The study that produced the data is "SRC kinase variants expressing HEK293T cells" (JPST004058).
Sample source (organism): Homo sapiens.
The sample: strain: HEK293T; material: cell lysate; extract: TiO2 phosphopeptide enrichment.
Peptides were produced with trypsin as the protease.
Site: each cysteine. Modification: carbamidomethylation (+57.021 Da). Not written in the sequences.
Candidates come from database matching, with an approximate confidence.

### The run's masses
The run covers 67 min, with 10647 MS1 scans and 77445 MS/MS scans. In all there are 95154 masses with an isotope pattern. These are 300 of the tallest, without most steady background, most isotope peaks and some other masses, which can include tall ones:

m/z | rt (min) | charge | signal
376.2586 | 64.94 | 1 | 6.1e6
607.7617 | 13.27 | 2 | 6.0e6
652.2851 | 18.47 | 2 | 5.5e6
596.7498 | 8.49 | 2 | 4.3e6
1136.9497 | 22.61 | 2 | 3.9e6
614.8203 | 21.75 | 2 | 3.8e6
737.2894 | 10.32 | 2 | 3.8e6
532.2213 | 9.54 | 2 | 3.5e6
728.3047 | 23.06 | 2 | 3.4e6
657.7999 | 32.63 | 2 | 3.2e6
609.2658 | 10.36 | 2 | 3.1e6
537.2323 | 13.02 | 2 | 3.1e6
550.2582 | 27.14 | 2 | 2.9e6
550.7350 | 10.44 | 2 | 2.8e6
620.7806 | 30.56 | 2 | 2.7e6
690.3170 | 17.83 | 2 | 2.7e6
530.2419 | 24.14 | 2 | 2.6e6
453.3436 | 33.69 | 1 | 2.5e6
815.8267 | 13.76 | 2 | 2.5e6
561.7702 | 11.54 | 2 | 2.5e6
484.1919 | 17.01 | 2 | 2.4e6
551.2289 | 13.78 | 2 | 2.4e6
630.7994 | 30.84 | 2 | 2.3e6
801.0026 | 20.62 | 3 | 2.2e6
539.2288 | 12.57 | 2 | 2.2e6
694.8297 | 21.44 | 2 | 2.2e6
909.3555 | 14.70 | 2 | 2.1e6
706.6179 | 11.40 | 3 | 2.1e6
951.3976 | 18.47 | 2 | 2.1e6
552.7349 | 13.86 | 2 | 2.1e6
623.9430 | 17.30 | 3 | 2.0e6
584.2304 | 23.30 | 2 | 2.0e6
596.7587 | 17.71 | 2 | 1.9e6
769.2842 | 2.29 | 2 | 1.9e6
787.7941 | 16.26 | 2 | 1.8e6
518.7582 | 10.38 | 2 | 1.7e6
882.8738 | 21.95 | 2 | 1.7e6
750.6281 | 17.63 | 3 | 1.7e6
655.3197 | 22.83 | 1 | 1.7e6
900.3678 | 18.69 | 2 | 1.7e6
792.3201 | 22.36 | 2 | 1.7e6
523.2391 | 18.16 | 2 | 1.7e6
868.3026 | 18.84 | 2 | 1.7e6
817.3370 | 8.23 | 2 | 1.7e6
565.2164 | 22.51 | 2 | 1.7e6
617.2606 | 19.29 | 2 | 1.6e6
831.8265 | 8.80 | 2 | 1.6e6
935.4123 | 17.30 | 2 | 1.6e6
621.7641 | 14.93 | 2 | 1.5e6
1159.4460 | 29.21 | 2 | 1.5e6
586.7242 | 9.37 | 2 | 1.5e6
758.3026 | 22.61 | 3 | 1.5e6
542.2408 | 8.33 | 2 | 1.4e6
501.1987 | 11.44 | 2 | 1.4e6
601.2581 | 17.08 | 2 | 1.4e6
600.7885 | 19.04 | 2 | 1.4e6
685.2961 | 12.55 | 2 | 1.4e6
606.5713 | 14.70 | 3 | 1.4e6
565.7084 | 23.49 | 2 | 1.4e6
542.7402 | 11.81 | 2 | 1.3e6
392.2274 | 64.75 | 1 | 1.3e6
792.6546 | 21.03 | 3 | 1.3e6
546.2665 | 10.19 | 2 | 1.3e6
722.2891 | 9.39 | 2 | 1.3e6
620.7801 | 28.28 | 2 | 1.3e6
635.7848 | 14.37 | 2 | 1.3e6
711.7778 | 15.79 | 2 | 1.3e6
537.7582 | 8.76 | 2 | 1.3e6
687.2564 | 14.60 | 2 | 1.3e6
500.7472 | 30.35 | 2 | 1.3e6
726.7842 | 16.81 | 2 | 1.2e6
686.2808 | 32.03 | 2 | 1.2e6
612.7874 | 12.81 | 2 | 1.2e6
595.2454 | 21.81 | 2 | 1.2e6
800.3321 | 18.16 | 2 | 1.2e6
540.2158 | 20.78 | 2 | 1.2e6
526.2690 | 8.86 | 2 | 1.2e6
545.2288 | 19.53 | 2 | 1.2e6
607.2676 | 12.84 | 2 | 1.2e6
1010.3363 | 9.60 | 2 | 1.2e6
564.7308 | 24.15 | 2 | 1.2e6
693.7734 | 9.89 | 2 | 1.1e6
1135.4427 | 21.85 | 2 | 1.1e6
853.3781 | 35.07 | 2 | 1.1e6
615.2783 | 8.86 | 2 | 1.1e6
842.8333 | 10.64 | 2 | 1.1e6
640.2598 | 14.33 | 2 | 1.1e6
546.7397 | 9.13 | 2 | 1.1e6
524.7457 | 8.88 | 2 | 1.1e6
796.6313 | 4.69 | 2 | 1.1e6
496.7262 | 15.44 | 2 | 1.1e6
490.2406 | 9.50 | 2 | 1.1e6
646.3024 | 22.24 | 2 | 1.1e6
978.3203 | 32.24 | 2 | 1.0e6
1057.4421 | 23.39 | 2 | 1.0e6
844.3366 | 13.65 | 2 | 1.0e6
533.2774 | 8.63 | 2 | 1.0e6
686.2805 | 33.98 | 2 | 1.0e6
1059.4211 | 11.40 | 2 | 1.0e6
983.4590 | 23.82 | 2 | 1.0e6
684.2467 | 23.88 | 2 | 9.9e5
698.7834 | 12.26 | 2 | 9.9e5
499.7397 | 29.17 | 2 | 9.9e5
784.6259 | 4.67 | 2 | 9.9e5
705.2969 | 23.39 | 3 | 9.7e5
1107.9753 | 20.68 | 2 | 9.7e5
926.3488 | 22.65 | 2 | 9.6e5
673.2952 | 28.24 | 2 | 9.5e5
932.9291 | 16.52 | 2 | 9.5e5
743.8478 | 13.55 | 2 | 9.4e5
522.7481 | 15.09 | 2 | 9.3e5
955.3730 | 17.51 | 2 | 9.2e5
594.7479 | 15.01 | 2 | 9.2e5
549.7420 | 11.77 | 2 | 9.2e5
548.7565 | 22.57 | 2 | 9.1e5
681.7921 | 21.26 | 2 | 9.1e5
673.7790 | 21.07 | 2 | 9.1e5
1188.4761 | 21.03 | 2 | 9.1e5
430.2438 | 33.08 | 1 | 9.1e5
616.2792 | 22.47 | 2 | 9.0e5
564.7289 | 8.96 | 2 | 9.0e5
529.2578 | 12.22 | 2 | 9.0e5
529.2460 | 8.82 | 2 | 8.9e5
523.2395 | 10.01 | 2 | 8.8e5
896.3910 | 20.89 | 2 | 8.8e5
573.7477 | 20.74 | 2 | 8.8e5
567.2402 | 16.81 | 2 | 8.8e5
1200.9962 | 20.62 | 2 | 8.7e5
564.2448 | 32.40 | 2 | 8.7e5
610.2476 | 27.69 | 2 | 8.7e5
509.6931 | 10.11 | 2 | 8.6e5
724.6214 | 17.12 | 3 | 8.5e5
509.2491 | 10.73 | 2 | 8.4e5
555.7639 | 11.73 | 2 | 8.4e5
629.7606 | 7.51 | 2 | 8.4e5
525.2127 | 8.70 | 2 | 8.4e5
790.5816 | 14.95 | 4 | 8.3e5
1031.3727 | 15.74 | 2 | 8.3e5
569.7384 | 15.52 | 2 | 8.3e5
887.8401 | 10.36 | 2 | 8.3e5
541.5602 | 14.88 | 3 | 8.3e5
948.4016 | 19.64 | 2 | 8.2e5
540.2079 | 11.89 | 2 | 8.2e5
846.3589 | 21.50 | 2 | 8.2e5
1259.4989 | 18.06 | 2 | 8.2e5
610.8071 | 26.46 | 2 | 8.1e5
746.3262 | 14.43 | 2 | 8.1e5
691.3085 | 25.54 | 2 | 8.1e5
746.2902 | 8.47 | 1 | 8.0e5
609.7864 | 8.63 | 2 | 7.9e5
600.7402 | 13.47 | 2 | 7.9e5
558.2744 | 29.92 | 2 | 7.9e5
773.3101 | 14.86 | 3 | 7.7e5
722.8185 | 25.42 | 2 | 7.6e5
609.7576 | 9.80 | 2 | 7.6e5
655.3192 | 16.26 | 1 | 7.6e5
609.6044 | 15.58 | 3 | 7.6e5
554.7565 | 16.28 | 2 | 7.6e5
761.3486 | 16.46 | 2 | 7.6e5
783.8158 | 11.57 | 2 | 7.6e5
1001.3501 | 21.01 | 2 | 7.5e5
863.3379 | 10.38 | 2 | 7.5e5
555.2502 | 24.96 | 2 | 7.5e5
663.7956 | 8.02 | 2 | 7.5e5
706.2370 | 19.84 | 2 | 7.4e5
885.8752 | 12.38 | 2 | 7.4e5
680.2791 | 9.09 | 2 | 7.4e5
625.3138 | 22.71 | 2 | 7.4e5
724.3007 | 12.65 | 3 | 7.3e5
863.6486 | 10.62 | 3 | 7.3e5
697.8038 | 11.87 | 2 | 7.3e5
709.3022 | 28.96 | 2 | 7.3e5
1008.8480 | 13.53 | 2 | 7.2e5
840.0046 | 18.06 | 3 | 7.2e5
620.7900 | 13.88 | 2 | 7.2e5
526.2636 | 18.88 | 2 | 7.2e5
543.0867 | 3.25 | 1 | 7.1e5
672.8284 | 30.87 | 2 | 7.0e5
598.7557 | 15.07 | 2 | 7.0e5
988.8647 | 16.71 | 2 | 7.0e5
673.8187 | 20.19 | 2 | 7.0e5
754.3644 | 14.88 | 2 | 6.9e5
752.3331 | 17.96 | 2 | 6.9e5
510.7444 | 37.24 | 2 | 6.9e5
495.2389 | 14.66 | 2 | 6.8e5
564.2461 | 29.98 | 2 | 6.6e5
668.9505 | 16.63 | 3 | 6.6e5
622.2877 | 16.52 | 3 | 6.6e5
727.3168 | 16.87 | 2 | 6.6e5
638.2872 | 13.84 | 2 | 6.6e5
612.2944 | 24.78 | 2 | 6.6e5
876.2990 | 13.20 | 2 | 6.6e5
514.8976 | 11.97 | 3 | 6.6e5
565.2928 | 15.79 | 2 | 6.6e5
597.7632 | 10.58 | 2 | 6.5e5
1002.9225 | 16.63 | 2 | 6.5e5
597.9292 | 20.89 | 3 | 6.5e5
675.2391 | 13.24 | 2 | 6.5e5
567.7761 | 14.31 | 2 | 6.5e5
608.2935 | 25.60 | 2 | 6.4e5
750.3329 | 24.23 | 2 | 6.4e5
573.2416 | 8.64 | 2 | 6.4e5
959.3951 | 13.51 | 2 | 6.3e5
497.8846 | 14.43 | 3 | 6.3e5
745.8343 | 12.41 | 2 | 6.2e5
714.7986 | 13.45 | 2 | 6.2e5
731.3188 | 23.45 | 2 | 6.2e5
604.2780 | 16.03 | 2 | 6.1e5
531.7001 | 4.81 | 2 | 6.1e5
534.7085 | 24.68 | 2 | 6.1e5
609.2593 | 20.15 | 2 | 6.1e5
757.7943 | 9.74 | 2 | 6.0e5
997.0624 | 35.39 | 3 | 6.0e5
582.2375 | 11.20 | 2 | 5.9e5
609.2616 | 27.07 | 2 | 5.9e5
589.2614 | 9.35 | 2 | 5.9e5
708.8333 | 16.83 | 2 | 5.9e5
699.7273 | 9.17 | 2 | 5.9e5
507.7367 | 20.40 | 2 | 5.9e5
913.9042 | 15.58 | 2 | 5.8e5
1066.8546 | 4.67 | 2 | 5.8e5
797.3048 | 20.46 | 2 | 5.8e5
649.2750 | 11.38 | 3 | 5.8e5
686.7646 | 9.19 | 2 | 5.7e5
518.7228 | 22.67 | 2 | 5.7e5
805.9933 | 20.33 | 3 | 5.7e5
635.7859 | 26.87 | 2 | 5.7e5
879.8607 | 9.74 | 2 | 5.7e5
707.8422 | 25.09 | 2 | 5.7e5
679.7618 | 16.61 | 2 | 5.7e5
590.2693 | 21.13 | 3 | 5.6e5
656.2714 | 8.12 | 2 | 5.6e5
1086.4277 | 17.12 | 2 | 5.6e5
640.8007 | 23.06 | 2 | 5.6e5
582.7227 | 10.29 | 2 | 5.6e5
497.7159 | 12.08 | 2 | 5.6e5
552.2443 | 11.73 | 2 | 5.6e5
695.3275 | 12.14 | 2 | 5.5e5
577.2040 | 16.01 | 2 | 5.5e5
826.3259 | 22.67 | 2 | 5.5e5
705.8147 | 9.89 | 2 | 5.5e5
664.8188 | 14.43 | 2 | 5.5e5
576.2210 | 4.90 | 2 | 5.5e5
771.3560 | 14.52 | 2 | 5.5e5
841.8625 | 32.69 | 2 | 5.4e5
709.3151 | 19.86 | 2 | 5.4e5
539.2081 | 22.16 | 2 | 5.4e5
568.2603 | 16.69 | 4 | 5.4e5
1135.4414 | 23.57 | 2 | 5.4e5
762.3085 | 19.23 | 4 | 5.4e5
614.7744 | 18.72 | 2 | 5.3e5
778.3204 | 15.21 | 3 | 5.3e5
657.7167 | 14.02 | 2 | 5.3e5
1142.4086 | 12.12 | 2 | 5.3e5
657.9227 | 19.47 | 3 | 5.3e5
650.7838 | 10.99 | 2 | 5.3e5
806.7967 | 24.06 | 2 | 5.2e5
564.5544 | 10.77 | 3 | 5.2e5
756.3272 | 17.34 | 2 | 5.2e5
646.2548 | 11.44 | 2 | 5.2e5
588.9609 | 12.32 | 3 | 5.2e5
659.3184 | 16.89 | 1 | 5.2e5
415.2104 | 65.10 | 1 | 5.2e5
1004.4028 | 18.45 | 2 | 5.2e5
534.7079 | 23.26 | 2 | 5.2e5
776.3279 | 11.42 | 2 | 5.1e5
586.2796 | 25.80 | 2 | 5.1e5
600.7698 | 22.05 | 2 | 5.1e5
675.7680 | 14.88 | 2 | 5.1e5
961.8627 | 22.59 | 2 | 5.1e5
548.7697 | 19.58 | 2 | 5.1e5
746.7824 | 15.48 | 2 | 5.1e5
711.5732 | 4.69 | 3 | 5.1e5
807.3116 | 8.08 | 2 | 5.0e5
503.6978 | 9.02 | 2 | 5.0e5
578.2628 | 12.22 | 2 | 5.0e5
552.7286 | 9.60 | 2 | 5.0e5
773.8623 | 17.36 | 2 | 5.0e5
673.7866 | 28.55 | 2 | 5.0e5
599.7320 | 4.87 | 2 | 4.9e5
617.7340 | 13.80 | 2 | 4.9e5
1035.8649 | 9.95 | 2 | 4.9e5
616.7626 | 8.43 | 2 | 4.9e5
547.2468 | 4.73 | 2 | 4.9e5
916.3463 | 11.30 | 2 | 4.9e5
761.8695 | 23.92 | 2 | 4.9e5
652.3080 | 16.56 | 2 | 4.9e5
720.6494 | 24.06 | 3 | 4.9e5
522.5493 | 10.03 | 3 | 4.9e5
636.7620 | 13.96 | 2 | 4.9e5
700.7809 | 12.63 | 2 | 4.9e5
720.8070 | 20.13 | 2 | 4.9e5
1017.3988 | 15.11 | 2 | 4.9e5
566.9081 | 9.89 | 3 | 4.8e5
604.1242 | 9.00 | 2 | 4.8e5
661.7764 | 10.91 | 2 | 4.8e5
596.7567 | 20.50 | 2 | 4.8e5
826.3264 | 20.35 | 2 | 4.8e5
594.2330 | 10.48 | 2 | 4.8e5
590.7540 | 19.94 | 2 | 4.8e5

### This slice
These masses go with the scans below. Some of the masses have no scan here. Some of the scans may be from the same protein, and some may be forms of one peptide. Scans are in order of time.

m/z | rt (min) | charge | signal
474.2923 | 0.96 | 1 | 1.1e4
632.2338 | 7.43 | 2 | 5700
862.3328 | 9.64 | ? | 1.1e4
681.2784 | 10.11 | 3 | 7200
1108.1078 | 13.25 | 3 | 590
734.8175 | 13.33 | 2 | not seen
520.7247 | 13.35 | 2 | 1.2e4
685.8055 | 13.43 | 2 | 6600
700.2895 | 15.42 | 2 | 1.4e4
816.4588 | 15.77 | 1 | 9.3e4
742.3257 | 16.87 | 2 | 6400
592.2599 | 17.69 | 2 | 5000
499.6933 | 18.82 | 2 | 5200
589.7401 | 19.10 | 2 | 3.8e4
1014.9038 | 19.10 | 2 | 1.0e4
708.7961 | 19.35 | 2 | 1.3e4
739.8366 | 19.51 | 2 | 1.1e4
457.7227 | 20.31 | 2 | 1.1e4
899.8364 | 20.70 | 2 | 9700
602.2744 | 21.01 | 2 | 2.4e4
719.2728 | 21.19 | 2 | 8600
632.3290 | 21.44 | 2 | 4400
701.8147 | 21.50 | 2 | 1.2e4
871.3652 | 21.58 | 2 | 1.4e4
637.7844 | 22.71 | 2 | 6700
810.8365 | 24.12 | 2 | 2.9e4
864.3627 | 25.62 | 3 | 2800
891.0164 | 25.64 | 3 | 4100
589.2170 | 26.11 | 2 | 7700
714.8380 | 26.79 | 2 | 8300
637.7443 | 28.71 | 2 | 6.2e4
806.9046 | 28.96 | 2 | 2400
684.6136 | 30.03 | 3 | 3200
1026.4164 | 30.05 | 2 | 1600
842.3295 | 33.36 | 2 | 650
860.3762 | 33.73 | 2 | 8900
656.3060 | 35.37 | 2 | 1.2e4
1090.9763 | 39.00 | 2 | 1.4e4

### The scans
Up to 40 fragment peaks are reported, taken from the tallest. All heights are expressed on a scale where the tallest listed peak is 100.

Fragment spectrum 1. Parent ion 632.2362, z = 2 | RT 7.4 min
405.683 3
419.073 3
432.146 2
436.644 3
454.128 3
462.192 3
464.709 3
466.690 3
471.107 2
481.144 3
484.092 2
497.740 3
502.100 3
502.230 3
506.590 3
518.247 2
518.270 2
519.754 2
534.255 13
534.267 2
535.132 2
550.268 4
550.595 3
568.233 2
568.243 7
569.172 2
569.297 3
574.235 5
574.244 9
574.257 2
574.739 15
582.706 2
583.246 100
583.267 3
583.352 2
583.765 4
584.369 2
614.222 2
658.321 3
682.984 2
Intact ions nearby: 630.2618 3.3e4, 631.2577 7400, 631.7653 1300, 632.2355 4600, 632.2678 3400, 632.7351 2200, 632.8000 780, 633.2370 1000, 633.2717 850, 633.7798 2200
Assignment: S[Phospho]SRPAS[Phospho]PCNK
Conf.: 0.35
Close rivals: SS[Phospho]RPAS[Phospho]PCNK, probability 0.15; S[Phospho]S[Phospho]RPASPCNK, probability 0.05; something else, probability 0.45
Source protein: Nuclear factor of activated T-cells, cytoplasmic 1 (NFATC1, O95644), if the peptide is right
Annotation, taking the likeliest candidate:
mz,ion
518.247,y4
583.246,precursor-H3PO4++

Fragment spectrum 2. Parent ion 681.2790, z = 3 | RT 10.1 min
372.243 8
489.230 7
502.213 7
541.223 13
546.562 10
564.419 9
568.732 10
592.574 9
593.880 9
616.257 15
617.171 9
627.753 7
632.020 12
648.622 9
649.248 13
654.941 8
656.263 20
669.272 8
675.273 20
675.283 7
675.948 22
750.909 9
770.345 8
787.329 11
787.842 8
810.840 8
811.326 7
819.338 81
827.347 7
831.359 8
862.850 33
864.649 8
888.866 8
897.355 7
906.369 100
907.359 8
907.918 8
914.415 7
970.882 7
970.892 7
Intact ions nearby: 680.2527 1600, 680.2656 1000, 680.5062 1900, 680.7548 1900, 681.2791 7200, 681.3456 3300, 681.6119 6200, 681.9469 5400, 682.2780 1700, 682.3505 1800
Assignment: TESSPSEASQHSM[Oxidation]QS[Phospho]PQK
Conf.: 0.75
Close rivals: TESSPSEASQHS[Phospho]M[Oxidation]QSPQK, probability 0.05; something else, probability 0.20
Source protein: Sex comb on midleg-like protein 2 (SCML2, Q9UQR0)
Annotation, taking the likeliest candidate:
mz,ion
819.338,y14++
862.850,y15++
906.369,y16++
970.892,y17++
502.213,b5
770.345,y14-H3PO4++
897.355,y16-H2O++
648.622,precursor-H3PO4+++
675.273,precursor-H2O+++

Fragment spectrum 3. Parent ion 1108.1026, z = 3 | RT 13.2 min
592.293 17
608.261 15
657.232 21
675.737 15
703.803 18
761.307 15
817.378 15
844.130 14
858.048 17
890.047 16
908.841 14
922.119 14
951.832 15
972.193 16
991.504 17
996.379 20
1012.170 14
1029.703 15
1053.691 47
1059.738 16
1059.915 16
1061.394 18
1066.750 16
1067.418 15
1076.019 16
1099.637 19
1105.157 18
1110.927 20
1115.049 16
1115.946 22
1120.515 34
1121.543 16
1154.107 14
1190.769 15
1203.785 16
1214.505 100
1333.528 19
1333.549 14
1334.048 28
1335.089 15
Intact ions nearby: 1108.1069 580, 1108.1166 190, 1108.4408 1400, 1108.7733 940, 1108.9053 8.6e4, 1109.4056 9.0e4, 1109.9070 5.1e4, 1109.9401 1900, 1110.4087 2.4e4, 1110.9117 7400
Assignment: CPSVCHRGSCYPCPETVDVKCNCGNT[Phospho]K
Conf.: 0.30
Close rivals: something else, probability 0.70
Annotation:
mz,ion
1061.394,y8

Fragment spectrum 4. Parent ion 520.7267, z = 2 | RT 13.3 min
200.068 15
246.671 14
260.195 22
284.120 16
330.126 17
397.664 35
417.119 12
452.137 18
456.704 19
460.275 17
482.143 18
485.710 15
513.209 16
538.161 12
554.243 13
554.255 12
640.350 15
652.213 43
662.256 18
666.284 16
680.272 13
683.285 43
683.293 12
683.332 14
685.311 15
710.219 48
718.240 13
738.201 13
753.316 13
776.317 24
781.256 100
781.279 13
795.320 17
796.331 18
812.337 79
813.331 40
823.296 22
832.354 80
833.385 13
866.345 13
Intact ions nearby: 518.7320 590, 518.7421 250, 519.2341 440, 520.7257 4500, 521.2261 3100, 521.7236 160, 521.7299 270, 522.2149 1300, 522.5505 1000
Assignment: AHY[Phospho]EAEIK
Conf.: 0.98
Close rivals: none
Source protein: Glomulin (GLMN, Q92990)
Annotation:
mz,ion
260.195,y2
460.275,y4
832.354,y6
452.137,b3
652.213,b5
781.256,b6

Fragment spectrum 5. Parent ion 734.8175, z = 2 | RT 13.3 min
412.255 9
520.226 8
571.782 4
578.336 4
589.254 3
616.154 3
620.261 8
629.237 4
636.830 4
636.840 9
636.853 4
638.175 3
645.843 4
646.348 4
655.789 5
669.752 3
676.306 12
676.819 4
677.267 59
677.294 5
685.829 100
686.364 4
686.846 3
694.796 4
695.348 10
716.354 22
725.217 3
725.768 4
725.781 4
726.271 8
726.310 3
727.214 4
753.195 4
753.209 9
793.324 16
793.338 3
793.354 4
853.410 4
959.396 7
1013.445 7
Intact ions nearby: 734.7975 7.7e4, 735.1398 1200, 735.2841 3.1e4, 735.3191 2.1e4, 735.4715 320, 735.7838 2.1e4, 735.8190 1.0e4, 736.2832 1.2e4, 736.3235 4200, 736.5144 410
Assignment: ASAPERT[Phospho]PS[Phospho]PAPK
Conf.: 0.75
Close rivals: AS[Phospho]APERTPS[Phospho]PAPK, probability 0.15
Source protein: Isoform 2 of 28S rRNA (cytosine-C(5))-methyltransferase (NSUN5, Q96P11-2) (or a close relative)
Annotation, taking the likeliest candidate:
mz,ion
412.255,y4
676.306,y6
620.261,y10++
793.324,b7
695.348,b7-H3PO4
959.396,b9-H3PO4
685.829,precursor-H3PO4++

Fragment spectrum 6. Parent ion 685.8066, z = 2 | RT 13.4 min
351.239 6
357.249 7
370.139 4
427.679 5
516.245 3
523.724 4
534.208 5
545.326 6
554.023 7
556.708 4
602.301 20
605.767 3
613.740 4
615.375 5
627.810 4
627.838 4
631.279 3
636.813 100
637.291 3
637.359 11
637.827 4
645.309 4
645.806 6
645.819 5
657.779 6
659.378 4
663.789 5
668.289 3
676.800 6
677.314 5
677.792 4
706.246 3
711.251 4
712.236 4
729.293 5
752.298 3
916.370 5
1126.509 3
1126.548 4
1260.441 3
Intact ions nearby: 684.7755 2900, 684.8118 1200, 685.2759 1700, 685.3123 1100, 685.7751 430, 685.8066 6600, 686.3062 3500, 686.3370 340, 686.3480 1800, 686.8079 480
Assignment: S[Phospho]GGSGERN[Deamidated]STPLK
Conf.: 0.30
Close rivals: something else, probability 0.70
Source protein: DNA-binding protein RFX5 (RFX5, P48382), if the peptide is right
Annotation:
mz,ion
357.249,y3
545.326,y5
602.301,y12++
711.251,b7
916.370,b10-H3PO4
1126.509,b12-H3PO4
636.813,precursor-H3PO4++
676.800,precursor-H2O++

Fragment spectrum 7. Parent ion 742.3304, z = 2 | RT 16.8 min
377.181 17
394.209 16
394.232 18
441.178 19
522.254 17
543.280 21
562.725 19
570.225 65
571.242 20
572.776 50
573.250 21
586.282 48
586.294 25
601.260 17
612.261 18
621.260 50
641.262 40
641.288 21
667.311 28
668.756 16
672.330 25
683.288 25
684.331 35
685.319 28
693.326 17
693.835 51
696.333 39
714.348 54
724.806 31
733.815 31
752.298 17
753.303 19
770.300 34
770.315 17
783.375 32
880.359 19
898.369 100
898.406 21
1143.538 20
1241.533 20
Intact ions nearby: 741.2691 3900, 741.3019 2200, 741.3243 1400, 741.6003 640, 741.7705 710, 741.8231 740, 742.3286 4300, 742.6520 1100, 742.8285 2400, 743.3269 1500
Assignment: ELTNQQEAS[Phospho]VER
Conf.: 0.90
Close rivals: none
Source protein: Dynactin subunit 1 (DCTN1, Q14203)
Annotation:
mz,ion
570.225,y4
641.262,y5
770.315,y6
898.369,y7
1241.533,y10
621.260,y10++
586.282,b5
714.348,b6
543.280,y5-H3PO4
672.330,y6-H3PO4
752.298,y6-H2O
880.359,y7-H2O
441.178,y7-NH3++
1143.538,y10-H3PO4
612.261,y10-H2O++
696.333,b6-H2O
693.326,precursor-H3PO4++
733.815,precursor-NH3++

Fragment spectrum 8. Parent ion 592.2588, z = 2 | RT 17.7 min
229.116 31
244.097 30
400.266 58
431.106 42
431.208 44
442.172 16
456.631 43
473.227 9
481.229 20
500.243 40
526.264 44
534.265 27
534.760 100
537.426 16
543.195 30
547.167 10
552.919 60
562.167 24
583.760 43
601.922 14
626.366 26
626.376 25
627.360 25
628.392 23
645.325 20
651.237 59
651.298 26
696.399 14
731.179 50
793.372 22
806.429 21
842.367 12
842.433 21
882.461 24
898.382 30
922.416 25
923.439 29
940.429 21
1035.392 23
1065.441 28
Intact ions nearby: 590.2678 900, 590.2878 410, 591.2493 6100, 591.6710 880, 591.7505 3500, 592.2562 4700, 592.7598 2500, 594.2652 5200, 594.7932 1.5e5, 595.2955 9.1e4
Assignment: QDFS[Phospho]PERPK
Conf.: 0.95
Close rivals: none
Source protein: Actin remodeling regulator NHS (NHS, Q6T4R5)
Annotation:
mz,ion
400.266,y3
626.366,y5
793.372,y6
940.429,y7
244.097,b2
922.416,y7-H2O
842.367,b7-H3PO4
583.760,precursor-NH3++

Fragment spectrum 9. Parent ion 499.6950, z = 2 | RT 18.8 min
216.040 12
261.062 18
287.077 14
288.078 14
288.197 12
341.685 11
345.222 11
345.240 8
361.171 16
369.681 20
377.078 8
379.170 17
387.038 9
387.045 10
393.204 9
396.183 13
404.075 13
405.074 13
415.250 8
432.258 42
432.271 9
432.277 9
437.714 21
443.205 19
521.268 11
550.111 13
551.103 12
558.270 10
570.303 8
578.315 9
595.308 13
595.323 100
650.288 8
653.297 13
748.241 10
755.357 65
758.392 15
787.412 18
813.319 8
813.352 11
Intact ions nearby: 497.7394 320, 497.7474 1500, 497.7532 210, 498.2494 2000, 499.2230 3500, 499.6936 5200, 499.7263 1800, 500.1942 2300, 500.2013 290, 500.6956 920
Assignment: Y[Phospho]CYSGIR
Conf.: 0.65
Close rivals: Y[Phospho]CYSGLR, probability 0.30
Source protein: DNA-binding protein RFX5 (RFX5, P48382) (or a close relative)
Annotation, taking the likeliest candidate:
mz,ion
345.222,y3
432.258,y4
595.323,y5
755.357,y6
404.075,b2
216.040,a1

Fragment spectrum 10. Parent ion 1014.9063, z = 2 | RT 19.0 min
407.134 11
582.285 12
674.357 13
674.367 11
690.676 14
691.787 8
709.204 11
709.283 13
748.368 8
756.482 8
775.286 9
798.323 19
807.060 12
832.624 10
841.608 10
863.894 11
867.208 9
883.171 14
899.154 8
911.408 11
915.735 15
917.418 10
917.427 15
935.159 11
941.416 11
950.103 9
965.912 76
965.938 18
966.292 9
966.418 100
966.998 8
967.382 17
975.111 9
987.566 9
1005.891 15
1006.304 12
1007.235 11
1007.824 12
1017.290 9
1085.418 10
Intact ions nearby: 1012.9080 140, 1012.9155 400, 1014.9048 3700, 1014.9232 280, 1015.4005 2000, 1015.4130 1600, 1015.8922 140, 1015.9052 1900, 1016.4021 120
Assignment: [Gln->pyro-Glu]-QPTVAS[Phospho]PAES[Phospho]DEENRQK
Conf.: 0.85
Close rivals: something else, probability 0.15
Source protein: DNA-binding protein SATB1 (SATB1, Q01826)
Annotation:
mz,ion
674.357,y5
1085.418,y8
691.787,y11++
775.286,y12++
798.323,b8-NH3
965.912,precursor-H3PO4++
1005.891,precursor-H2O++
407.134,AS[Phospho]PA internal
709.204,PAES[Phospho]DE internal
966.418,precursor-H3PO4++ isotope

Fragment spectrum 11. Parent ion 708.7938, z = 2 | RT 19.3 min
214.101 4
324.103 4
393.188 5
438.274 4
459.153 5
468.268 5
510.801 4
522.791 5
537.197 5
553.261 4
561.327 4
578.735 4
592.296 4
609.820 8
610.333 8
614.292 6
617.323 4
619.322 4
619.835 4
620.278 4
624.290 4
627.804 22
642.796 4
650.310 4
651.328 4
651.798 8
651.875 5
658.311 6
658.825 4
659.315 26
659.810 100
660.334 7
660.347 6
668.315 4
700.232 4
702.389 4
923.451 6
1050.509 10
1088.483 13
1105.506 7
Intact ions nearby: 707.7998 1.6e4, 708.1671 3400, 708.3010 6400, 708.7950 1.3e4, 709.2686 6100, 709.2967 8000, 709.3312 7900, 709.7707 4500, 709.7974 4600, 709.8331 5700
Assignment: none found

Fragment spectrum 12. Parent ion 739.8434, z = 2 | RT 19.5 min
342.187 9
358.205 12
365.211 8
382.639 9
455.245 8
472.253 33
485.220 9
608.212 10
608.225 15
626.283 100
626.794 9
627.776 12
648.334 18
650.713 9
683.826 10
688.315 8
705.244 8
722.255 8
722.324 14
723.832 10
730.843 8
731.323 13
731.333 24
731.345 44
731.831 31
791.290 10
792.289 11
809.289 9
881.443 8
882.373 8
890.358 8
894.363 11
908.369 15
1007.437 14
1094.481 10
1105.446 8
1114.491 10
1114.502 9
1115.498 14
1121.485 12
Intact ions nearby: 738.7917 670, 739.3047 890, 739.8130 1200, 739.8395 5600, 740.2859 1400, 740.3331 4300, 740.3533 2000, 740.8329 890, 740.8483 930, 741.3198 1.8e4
Assignment: NIHY[Phospho]NSVVNPNK
Conf.: 0.99
Close rivals: none
Source protein: OTU domain-containing protein 5 (OTUD5, Q96G74)
Annotation:
mz,ion
358.205,y3
472.253,y4
1114.491,y9
626.283,y10++
608.225,b4
722.255,b5
809.289,b6
908.369,b7
1007.437,b8
1121.485,b9
705.244,b5-NH3
791.290,b6-H2O
890.358,b7-H2O
730.843,precursor-H2O++
731.333,precursor-NH3++
731.831,precursor-NH3++ isotope
1115.498,y9 isotope

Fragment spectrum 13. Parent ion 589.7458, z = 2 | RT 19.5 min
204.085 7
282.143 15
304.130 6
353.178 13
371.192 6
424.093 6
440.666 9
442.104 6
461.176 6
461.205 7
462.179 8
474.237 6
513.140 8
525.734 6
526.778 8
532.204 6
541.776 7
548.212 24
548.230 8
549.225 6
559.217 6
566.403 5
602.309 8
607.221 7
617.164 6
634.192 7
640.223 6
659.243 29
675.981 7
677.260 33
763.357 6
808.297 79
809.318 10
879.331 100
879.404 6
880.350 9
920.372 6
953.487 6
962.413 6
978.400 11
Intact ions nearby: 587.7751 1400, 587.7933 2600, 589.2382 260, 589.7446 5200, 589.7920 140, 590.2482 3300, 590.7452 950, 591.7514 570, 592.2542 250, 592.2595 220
Assignment: EAVAMESY[Phospho]AK
Conf.: 0.99
Close rivals: none
Source protein: T-complex protein 1 subunit beta (CCT2, P78371)
Annotation:
mz,ion
461.176,y3
548.212,y4
677.260,y5
808.297,y6
879.331,y7
978.400,y8
371.192,b4
659.243,y5-H2O
282.143,b3-H2O
353.178,b4-H2O

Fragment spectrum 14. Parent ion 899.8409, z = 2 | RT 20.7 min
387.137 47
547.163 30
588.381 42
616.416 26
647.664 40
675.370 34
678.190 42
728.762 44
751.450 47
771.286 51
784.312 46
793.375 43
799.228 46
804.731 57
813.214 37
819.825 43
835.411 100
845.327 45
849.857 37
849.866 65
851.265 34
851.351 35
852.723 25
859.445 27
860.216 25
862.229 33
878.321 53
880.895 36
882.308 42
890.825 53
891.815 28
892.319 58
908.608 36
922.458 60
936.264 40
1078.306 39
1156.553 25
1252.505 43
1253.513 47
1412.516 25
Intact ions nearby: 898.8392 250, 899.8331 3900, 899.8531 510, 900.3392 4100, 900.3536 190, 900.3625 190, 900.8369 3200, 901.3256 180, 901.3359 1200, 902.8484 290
Assignment: CPECSY[Phospho]SCSSAAALR
Conf.: 0.85
Close rivals: something else, probability 0.15
Source protein: Zinc finger protein 64 (ZFP64, Q9NTW7)
Annotation:
mz,ion
675.370,y7
835.411,y8
922.458,y9
1252.505,y11
1412.516,y12
771.286,y13++
819.825,y14++
387.137,b3
547.163,b4
890.825,precursor-H2O++
1253.513,y11 isotope

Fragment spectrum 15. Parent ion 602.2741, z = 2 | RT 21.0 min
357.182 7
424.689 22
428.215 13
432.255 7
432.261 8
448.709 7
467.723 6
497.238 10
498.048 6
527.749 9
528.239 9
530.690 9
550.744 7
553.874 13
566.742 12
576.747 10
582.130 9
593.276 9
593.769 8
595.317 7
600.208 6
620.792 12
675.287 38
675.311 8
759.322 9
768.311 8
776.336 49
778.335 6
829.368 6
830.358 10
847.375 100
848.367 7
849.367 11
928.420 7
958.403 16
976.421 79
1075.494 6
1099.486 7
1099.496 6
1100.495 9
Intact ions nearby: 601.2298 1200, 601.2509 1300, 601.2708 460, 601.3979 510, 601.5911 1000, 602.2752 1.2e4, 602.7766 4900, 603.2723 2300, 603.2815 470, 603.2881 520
Assignment: NLEATY[Phospho]GTVR
Conf.: 0.99
Close rivals: none
Source protein: Ankyrin repeat domain-containing protein 26 (ANKRD26, Q9UPS8)
Annotation:
mz,ion
432.255,y4
675.287,y5
776.336,y6
847.375,y7
976.421,y8
357.182,b3
428.215,b4
829.368,y7-H2O
830.358,y7-NH3
958.403,y8-H2O
593.276,precursor-H2O++
593.769,precursor-NH3++

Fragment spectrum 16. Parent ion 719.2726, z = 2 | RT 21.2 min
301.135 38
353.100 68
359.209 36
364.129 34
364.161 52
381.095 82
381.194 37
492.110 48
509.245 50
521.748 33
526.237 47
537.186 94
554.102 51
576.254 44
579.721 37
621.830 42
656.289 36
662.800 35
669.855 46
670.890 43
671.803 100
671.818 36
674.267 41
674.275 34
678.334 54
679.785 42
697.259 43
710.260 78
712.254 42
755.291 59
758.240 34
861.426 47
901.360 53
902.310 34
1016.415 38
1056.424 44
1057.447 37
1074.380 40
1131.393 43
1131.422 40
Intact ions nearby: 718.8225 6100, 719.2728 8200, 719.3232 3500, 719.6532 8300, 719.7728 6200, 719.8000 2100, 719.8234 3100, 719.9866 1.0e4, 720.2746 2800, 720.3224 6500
Assignment: HY[Phospho]GVFTCEGCK
Conf.: 0.90
Close rivals: none
Source protein: Nuclear receptor subfamily 2 group F member 6 (NR2F6, P10588)
Annotation:
mz,ion
364.161,y3
901.360,y7
1057.447,y9
381.095,b2
537.186,b4
1074.380,b8
1131.393,b9
353.100,a2
710.260,precursor-H2O++

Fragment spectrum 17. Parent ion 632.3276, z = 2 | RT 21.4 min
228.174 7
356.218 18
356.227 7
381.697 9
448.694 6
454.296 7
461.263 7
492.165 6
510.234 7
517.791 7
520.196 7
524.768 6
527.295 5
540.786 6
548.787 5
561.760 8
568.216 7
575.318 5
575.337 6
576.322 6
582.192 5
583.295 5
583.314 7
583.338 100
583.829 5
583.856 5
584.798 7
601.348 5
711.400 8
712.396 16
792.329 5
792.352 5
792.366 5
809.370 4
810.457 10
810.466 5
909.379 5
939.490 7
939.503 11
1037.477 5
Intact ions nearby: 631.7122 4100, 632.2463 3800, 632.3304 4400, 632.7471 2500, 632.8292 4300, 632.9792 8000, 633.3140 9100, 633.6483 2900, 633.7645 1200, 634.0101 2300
Assignment: LLEVQGS[Phospho]RPGK
Conf.: 0.90
Close rivals: none
Source protein: Serine/threonine-protein phosphatase PP1-alpha catalytic subunit (PPP1CA, P62136)
Annotation:
mz,ion
809.370,y7
1037.477,y9
356.218,b3
583.338,b5
711.400,y7-H3PO4
792.329,y7-NH3
810.457,y8-H3PO4
939.503,y9-H3PO4
510.234,y9-H2O++

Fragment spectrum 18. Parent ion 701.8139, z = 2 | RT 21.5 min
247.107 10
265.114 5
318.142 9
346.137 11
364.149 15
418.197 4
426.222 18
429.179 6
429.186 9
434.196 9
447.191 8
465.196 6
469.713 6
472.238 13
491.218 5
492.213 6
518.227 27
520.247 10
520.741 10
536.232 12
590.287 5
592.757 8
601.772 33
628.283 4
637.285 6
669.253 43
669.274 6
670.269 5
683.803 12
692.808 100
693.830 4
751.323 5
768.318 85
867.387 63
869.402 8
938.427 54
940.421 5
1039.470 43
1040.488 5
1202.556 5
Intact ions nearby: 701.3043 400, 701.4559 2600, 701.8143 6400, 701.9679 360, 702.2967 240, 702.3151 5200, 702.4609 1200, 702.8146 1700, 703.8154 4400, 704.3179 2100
Assignment: EAYTAVVY[Phospho]HNR
Conf.: 0.99
Close rivals: none
Source protein: Dedicator of cytokinesis protein 7 (DOCK7, Q96N67)
Annotation:
mz,ion
426.222,y3
669.253,y4
768.318,y5
867.387,y6
434.196,y6++
938.427,y7
469.713,y7++
1039.470,y8
520.247,y8++
1202.556,y9
601.772,y9++
637.285,y10++
364.149,b3
465.196,b4
536.232,b5
592.757,y9-H2O++
628.283,y10-H2O++
346.137,b3-H2O
447.191,b4-H2O
518.227,b5-H2O
692.808,precursor-H2O++

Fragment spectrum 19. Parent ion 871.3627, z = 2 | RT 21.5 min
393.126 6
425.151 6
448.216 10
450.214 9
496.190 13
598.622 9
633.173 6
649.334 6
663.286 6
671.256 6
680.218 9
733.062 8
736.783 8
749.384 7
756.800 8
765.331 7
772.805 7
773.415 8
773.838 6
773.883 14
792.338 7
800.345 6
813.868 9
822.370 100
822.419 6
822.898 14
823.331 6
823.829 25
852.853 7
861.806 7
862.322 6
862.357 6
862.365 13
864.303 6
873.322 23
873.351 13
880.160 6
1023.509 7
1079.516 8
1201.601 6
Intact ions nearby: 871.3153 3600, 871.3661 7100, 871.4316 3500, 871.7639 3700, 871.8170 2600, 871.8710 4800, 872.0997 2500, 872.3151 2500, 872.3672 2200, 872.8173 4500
Assignment: S[Phospho]RTAS[Phospho]GSSVTSLDGTR
Conf.: 0.25
Close rivals: S[Phospho]RTASGSS[Phospho]VTSLDGTR, probability 0.15; S[Phospho]RTASGS[Phospho]SVTSLDGTR, probability 0.10; SRT[Phospho]AS[Phospho]GSSVTSLDGTR, probability 0.05; something else, probability 0.45
Source protein: Protein NDRG1 (NDRG1, Q92597), if the peptide is right
Annotation, taking the likeliest candidate:
mz,ion
448.216,y4
749.384,y7
1079.516,y11
425.151,b3
496.190,b4
822.370,precursor-H3PO4++
862.357,precursor-H2O++

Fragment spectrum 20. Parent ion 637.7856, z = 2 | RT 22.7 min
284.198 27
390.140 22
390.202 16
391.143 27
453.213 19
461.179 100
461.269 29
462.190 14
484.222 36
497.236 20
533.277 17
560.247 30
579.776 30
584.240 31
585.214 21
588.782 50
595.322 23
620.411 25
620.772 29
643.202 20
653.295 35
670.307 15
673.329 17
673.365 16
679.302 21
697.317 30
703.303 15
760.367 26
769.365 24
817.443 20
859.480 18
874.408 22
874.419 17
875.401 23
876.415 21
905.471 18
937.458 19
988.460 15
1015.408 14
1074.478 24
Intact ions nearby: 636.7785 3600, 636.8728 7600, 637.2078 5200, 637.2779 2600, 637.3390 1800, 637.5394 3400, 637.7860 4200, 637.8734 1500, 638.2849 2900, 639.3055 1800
Assignment: EAAENSLVAY[Phospho]K
Conf.: 0.99
Close rivals: none
Source protein: 14-3-3 protein epsilon (YWHAE, P62258)
Annotation:
mz,ion
390.140,y2
461.179,y3
560.247,y4
673.329,y5
760.367,y6
874.408,y7
1074.478,y9
584.240,b6-H2O
585.214,b6-NH3
697.317,b7-H2O
284.198,LVA internal

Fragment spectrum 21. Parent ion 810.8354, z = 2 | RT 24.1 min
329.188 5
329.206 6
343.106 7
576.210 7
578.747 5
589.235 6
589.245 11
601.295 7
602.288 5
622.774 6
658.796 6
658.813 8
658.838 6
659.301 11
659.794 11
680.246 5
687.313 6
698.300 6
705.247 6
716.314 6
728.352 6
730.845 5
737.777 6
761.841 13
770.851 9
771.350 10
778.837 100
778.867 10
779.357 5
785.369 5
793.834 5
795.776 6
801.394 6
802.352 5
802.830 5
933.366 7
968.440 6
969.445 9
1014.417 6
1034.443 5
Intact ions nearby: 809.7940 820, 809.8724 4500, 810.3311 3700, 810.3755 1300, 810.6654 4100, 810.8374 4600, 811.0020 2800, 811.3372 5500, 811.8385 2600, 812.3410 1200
Assignment: [Acetyl]-M[Oxidation]DDREDLVY[Phospho]QAK
Conf.: 0.99
Close rivals: none
Source protein: 14-3-3 protein epsilon (YWHAE, P62258)
Annotation:
mz,ion
589.235,y4
801.394,y6
601.295,y9++
658.796,y10++
716.314,y11++
576.210,b4
705.247,b5
933.366,b7
737.777,b11++
329.188,y3-NH3
968.440,b8-CH4SO
1014.417,b8-H2O
761.841,precursor-H3PO4++
778.837,precursor-CH4SO++

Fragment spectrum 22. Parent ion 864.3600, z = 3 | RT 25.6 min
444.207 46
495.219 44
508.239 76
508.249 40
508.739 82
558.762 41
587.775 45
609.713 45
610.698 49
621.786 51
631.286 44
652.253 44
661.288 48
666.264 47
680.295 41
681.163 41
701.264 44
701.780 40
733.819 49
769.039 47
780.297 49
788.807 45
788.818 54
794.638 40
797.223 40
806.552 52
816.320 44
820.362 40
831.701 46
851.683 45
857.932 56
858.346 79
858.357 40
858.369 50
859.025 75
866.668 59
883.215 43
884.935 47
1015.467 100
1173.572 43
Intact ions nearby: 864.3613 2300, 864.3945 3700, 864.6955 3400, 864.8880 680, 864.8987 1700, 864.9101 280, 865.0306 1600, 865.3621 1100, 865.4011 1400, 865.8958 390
Assignment: SRSLS[Phospho]NS[Phospho]NPDISGTPTSPDDEVR
Conf.: 0.10
Close rivals: S[Phospho]RSLSNS[Phospho]NPDISGTPTSPDDEVR, probability 0.10; SRS[Phospho]LSNS[Phospho]NPDISGTPTSPDDEVR, probability 0.10; S[Phospho]RSLS[Phospho]NSNPDISGTPTSPDDEVR, probability 0.05; something else, probability 0.65
Source protein: Dedicator of cytokinesis protein 7 (DOCK7, Q96N67), if the peptide is right
Annotation, taking the likeliest candidate:
mz,ion
1015.467,y9
508.239,y9++
558.762,y10++
609.713,b10++
788.807,b14++
621.786,y12-H2O++
701.264,b12-NH3++
780.297,b14-NH3++
831.701,precursor-H3PO4+++
858.357,precursor-H2O+++
508.739,y9++ isotope

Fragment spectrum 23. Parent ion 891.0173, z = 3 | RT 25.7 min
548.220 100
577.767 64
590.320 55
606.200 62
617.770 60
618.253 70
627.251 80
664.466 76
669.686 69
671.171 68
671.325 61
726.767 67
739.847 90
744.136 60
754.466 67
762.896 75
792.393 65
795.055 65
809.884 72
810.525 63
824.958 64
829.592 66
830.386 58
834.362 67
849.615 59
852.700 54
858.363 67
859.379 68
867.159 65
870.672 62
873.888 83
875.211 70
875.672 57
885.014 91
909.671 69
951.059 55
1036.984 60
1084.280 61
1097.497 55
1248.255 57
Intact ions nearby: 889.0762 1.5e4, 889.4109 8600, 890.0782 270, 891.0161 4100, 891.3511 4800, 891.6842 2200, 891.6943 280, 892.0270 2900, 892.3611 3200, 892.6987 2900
Assignment: no peptide assigned

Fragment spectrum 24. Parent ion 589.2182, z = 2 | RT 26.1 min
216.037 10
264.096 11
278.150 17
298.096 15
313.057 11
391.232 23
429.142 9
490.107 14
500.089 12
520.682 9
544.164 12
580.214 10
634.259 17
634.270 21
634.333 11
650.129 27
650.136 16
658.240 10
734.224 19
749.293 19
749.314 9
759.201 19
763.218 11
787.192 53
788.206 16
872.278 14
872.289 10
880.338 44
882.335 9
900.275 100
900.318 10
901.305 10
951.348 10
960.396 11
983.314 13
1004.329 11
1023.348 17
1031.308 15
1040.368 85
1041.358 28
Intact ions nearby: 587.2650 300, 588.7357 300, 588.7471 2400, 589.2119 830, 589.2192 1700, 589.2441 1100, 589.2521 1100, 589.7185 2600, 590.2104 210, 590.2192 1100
Assignment: HCMDY[Phospho]LMK
Conf.: 0.99
Close rivals: none
Source protein: OTU domain-containing protein 5 (OTUD5, Q96G74)
Annotation:
mz,ion
278.150,y2
391.232,y3
634.270,y4
749.293,y5
880.338,y6
1040.368,y7
520.682,y7++
298.096,b2
429.142,b3
544.164,b4
787.192,b5
900.275,b6
1031.308,b7
1023.348,y7-NH3
759.201,a5
872.278,a6
580.214,precursor-H2O++
490.107,MDY[Phospho] internal
650.136,CMDY[Phospho] internal

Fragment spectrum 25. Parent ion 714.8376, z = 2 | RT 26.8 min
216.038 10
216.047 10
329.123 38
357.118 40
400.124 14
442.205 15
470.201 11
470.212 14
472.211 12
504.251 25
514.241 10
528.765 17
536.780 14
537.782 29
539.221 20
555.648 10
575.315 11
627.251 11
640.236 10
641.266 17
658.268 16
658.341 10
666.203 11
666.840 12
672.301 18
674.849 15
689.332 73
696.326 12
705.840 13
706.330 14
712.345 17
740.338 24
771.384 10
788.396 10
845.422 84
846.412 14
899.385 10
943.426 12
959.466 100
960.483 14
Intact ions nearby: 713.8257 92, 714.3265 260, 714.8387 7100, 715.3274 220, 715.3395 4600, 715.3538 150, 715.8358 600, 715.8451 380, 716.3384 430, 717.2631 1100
Assignment: Y[Phospho]LINGVNANNTR
Conf.: 0.99
Close rivals: none
Source protein: Structural maintenance of chromosomes protein 2 (SMC2, O95347)
Annotation:
mz,ion
504.251,y4
689.332,y6
788.396,y7
845.422,y8
959.466,y9
536.780,y10++
357.118,b2
470.201,b3
641.266,b5
740.338,b6
672.301,y6-NH3
771.384,y7-NH3
216.038,a1
329.123,a2
442.205,a3
712.345,a6
705.840,precursor-H2O++
706.330,precursor-NH3++

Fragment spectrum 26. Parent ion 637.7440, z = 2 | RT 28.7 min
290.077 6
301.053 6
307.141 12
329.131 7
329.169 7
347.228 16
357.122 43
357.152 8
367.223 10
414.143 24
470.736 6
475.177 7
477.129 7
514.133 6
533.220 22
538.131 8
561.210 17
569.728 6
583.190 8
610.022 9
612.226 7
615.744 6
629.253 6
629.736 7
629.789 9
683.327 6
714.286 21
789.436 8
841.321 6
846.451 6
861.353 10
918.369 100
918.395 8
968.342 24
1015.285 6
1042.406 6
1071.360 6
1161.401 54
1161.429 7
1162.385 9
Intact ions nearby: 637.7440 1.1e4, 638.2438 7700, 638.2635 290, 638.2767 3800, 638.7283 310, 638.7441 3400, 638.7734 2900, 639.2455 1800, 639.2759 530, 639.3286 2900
Assignment: IY[Phospho]GFYDECK
Conf.: 0.99
Close rivals: none
Source protein: Serine/threonine-protein phosphatase PP1-alpha catalytic subunit (PPP1CA, P62136) (or a close relative)
Annotation:
mz,ion
307.141,y2
714.286,y5
861.353,y6
918.369,y7
1161.401,y8
357.122,b2
414.143,b3
561.210,b4
968.342,b7
329.131,a2
533.220,a4

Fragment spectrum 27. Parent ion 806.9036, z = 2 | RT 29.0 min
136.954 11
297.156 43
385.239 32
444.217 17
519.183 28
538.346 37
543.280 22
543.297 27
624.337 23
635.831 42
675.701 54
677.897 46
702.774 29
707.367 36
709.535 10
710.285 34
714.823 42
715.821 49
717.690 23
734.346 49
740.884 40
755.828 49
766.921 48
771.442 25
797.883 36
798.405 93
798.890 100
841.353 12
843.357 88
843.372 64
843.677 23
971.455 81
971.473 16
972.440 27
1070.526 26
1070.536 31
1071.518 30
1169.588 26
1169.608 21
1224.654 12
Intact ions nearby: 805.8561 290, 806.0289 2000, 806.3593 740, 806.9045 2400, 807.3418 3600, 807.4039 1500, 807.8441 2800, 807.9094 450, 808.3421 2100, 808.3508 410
Assignment: NSEIVVKPNLEY[Phospho]K
Conf.: 0.85
Close rivals: something else, probability 0.15
Source protein: Pseudouridylate synthase PUS7L (PUS7L, Q9H0K6)
Annotation:
mz,ion
519.183,y3
843.357,y6
971.455,y7
1070.526,y8
1169.588,y9
444.217,b4
543.280,b5
740.884,y12-H2O++
624.337,b6-H2O
797.883,precursor-H2O++

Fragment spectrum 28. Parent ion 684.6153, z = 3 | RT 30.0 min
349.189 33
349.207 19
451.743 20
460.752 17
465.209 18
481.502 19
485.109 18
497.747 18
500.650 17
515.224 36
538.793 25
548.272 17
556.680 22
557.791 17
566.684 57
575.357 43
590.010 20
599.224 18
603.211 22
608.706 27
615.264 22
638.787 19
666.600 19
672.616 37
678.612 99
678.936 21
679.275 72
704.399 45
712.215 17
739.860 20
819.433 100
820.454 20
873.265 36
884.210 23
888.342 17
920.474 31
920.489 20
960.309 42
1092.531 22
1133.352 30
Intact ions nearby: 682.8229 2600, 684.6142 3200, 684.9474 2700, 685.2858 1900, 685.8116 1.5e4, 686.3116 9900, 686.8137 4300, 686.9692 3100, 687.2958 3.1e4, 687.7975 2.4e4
Assignment: NDREY[Phospho]DSGDTDEIIAMK
Conf.: 0.98
Close rivals: none
Source protein: Nucleolar protein 8 (NOL8, Q76FK4)
Annotation:
mz,ion
349.189,y3
575.357,y5
704.399,y6
819.433,y7
920.474,y8
1092.531,y10
515.224,b4
873.265,b6
960.309,b7
566.684,b9++
451.743,y8-H2O++
638.787,y12-H2O++
500.650,b8-NH3++
678.612,precursor-H2O+++
678.936,precursor-NH3+++

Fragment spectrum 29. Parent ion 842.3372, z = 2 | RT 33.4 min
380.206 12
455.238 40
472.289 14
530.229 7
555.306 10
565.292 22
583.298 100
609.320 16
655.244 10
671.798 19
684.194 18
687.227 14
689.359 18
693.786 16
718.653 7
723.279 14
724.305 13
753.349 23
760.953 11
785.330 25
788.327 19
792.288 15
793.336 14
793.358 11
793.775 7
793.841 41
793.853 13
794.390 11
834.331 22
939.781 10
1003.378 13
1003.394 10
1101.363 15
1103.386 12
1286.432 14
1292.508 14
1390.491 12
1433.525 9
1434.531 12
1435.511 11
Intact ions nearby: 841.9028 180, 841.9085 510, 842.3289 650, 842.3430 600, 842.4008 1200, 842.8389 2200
Assignment: HLFGQPNS[Phospho]AY[Phospho]DFK
Conf.: 0.99
Close rivals: none
Source protein: Structural maintenance of chromosomes protein 2 (SMC2, O95347)
Annotation:
mz,ion
723.279,y5
1101.363,y8
1286.432,y10
1433.525,y11
455.238,b4
583.298,b5
794.390,b7
1390.491,b11
792.288,y6-H3PO4
1003.394,y8-H3PO4
380.206,b3-H2O
565.292,b5-H2O
1292.508,b11-H3PO4
687.227,b11-NH3++
555.306,a5
793.336,precursor-H3PO4++
1434.531,y11 isotope

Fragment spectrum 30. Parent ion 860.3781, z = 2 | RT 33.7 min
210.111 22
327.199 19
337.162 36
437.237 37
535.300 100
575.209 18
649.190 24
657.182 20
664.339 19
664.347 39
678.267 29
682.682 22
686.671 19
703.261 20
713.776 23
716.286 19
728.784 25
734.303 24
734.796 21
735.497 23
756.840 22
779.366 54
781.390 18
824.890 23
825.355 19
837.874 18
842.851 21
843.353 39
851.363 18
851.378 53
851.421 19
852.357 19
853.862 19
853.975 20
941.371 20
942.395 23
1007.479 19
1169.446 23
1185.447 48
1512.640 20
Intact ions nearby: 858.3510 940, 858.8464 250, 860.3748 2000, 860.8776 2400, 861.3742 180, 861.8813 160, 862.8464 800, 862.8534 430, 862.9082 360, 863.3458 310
Assignment: AHQVVEDGY[Phospho]EFFAK
Conf.: 0.90
Close rivals: none
Source protein: Serine/threonine-protein phosphatase PP1-alpha catalytic subunit (PPP1CA, P62136) (or a close relative)
Annotation:
mz,ion
941.371,y7
1185.447,y9
337.162,b3
535.300,b5
664.339,b6
779.366,b7
678.267,b11++
851.363,precursor-H2O++
327.199,QVV internal

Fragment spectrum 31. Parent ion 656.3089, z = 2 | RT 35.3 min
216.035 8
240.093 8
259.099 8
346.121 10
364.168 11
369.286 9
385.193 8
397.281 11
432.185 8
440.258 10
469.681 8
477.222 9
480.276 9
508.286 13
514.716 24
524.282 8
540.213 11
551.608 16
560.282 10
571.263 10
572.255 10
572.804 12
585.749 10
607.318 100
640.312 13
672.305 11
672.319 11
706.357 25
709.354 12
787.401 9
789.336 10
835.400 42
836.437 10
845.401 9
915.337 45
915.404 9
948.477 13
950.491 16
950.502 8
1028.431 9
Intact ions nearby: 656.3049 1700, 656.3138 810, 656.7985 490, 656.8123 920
Assignment: GILLY[Phospho]GPPGCGK
Conf.: 0.90
Close rivals: none
Source protein: Vesicle-fusing ATPase (NSF, P46459)
Annotation:
mz,ion
364.168,y3
672.319,y7
915.337,y8
1028.431,y9
514.716,y9++
571.263,y10++
397.281,b4
640.312,b5
948.477,b9
369.286,a4
607.318,precursor-H3PO4++

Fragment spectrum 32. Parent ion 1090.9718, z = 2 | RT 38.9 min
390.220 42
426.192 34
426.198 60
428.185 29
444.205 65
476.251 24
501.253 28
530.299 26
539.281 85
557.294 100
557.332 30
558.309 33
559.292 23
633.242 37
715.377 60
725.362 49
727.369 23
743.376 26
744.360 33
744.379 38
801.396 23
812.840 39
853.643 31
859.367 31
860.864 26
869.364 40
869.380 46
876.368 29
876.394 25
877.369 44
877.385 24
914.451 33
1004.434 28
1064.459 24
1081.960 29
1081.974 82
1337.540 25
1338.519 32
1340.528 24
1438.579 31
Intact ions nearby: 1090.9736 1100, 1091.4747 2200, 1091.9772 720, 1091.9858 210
Assignment: DNLTLWTSDMQGDGEEQNK
Conf.: 0.90
Close rivals: none
Source protein: 14-3-3 protein epsilon (YWHAE, P62258)
Annotation:
mz,ion
876.368,y8
1004.434,y9
1337.540,y12
1438.579,y13
812.840,y14++
869.380,y15++
444.205,b4
557.294,b5
743.376,b6
860.864,y15-NH3++
426.198,b4-H2O
539.281,b5-H2O
725.362,b6-H2O
715.377,a6
1081.974,precursor-H2O++

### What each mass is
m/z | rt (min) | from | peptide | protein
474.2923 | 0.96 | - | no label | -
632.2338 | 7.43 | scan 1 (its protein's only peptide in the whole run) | S[Phospho]SRPAS[Phospho]PCNK (only a guess) | NFATC1, if the peptide is right (rests on one peptide)
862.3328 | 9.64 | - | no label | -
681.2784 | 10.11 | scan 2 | TESSPSEASQHSM[Oxidation]QS[Phospho]PQK (site uncertain) | SCML2
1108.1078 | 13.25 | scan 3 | CPSVCHRGSCYPCPETVDVKCNCGNT[Phospho]K (only a guess) | -
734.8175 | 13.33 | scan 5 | ASAPERT[Phospho]PS[Phospho]PAPK (site uncertain) | NSUN5 (or a close relative)
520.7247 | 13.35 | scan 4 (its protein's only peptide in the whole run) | AHY[Phospho]EAEIK | GLMN (rests on one peptide)
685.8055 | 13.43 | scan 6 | S[Phospho]GGSGERN[Deamidated]STPLK (only a guess) | RFX5, if the peptide is right
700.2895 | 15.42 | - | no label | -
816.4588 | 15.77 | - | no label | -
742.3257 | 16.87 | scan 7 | ELTNQQEAS[Phospho]VER | DCTN1
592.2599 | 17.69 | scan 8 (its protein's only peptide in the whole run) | QDFS[Phospho]PERPK | NHS (rests on one peptide)
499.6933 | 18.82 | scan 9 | Y[Phospho]CYSGIR (I or L uncertain) | RFX5 (or a close relative)
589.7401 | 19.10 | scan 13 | EAVAMESY[Phospho]AK | CCT2
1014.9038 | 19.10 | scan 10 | [Gln->pyro-Glu]-QPTVAS[Phospho]PAES[Phospho]DEENRQK | SATB1
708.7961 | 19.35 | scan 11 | no label | -
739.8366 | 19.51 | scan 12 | NIHY[Phospho]NSVVNPNK | OTUD5
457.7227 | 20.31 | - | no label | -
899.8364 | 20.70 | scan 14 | CPECSY[Phospho]SCSSAAALR | ZFP64
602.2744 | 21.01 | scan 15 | NLEATY[Phospho]GTVR | ANKRD26
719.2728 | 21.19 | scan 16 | HY[Phospho]GVFTCEGCK | NR2F6
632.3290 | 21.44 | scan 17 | LLEVQGS[Phospho]RPGK | PPP1CA
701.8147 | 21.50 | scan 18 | EAYTAVVY[Phospho]HNR | DOCK7
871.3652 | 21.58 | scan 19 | S[Phospho]RTAS[Phospho]GSSVTSLDGTR (only a guess) | NDRG1, if the peptide is right
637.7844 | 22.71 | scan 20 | EAAENSLVAY[Phospho]K | YWHAE
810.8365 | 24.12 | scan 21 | [Acetyl]-M[Oxidation]DDREDLVY[Phospho]QAK | YWHAE
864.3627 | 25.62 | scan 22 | SRSLS[Phospho]NS[Phospho]NPDISGTPTSPDDEVR (only a guess) | DOCK7, if the peptide is right
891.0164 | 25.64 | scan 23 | no label | -
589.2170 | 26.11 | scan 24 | HCMDY[Phospho]LMK | OTUD5
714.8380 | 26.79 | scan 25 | Y[Phospho]LINGVNANNTR | SMC2
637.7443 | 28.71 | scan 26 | IY[Phospho]GFYDECK | PPP1CA (or a close relative)
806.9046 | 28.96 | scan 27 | NSEIVVKPNLEY[Phospho]K | PUS7L
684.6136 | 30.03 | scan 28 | NDREY[Phospho]DSGDTDEIIAMK | NOL8
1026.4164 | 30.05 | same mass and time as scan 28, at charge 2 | NDREY[Phospho]DSGDTDEIIAMK | NOL8
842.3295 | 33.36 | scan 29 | HLFGQPNS[Phospho]AY[Phospho]DFK | SMC2
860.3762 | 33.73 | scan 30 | AHQVVEDGY[Phospho]EFFAK | PPP1CA (or a close relative)
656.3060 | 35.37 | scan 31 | GILLY[Phospho]GPPGCGK | NSF
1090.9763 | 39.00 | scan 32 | DNLTLWTSDMQGDGEEQNK | YWHAE

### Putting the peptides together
- Scans 12 and 24: 2 peptides of OTU domain-containing protein 5 (OTUD5, Q96G74). These scans cover residues 246-253 and 332-343 of its 571 residues.
- Scans 17, 26 and 30: 3 peptides of Serine/threonine-protein phosphatase PP1-alpha catalytic subunit (PPP1CA, P62136). These scans cover residues 16-26, 133-141 and 247-260 of its 330 residues. 2 of the peptides could also come from a close relative.
- Scans 20, 21 and 32: 3 peptides of 14-3-3 protein epsilon (YWHAE, P62258). These scans cover residues 1-12, 143-153 and 226-244 of its 255 residues.
- Scans 25 and 29: 2 peptides of Structural maintenance of chromosomes protein 2 (SMC2, O95347). These scans cover residues 115-126 and 946-958 of its 1197 residues.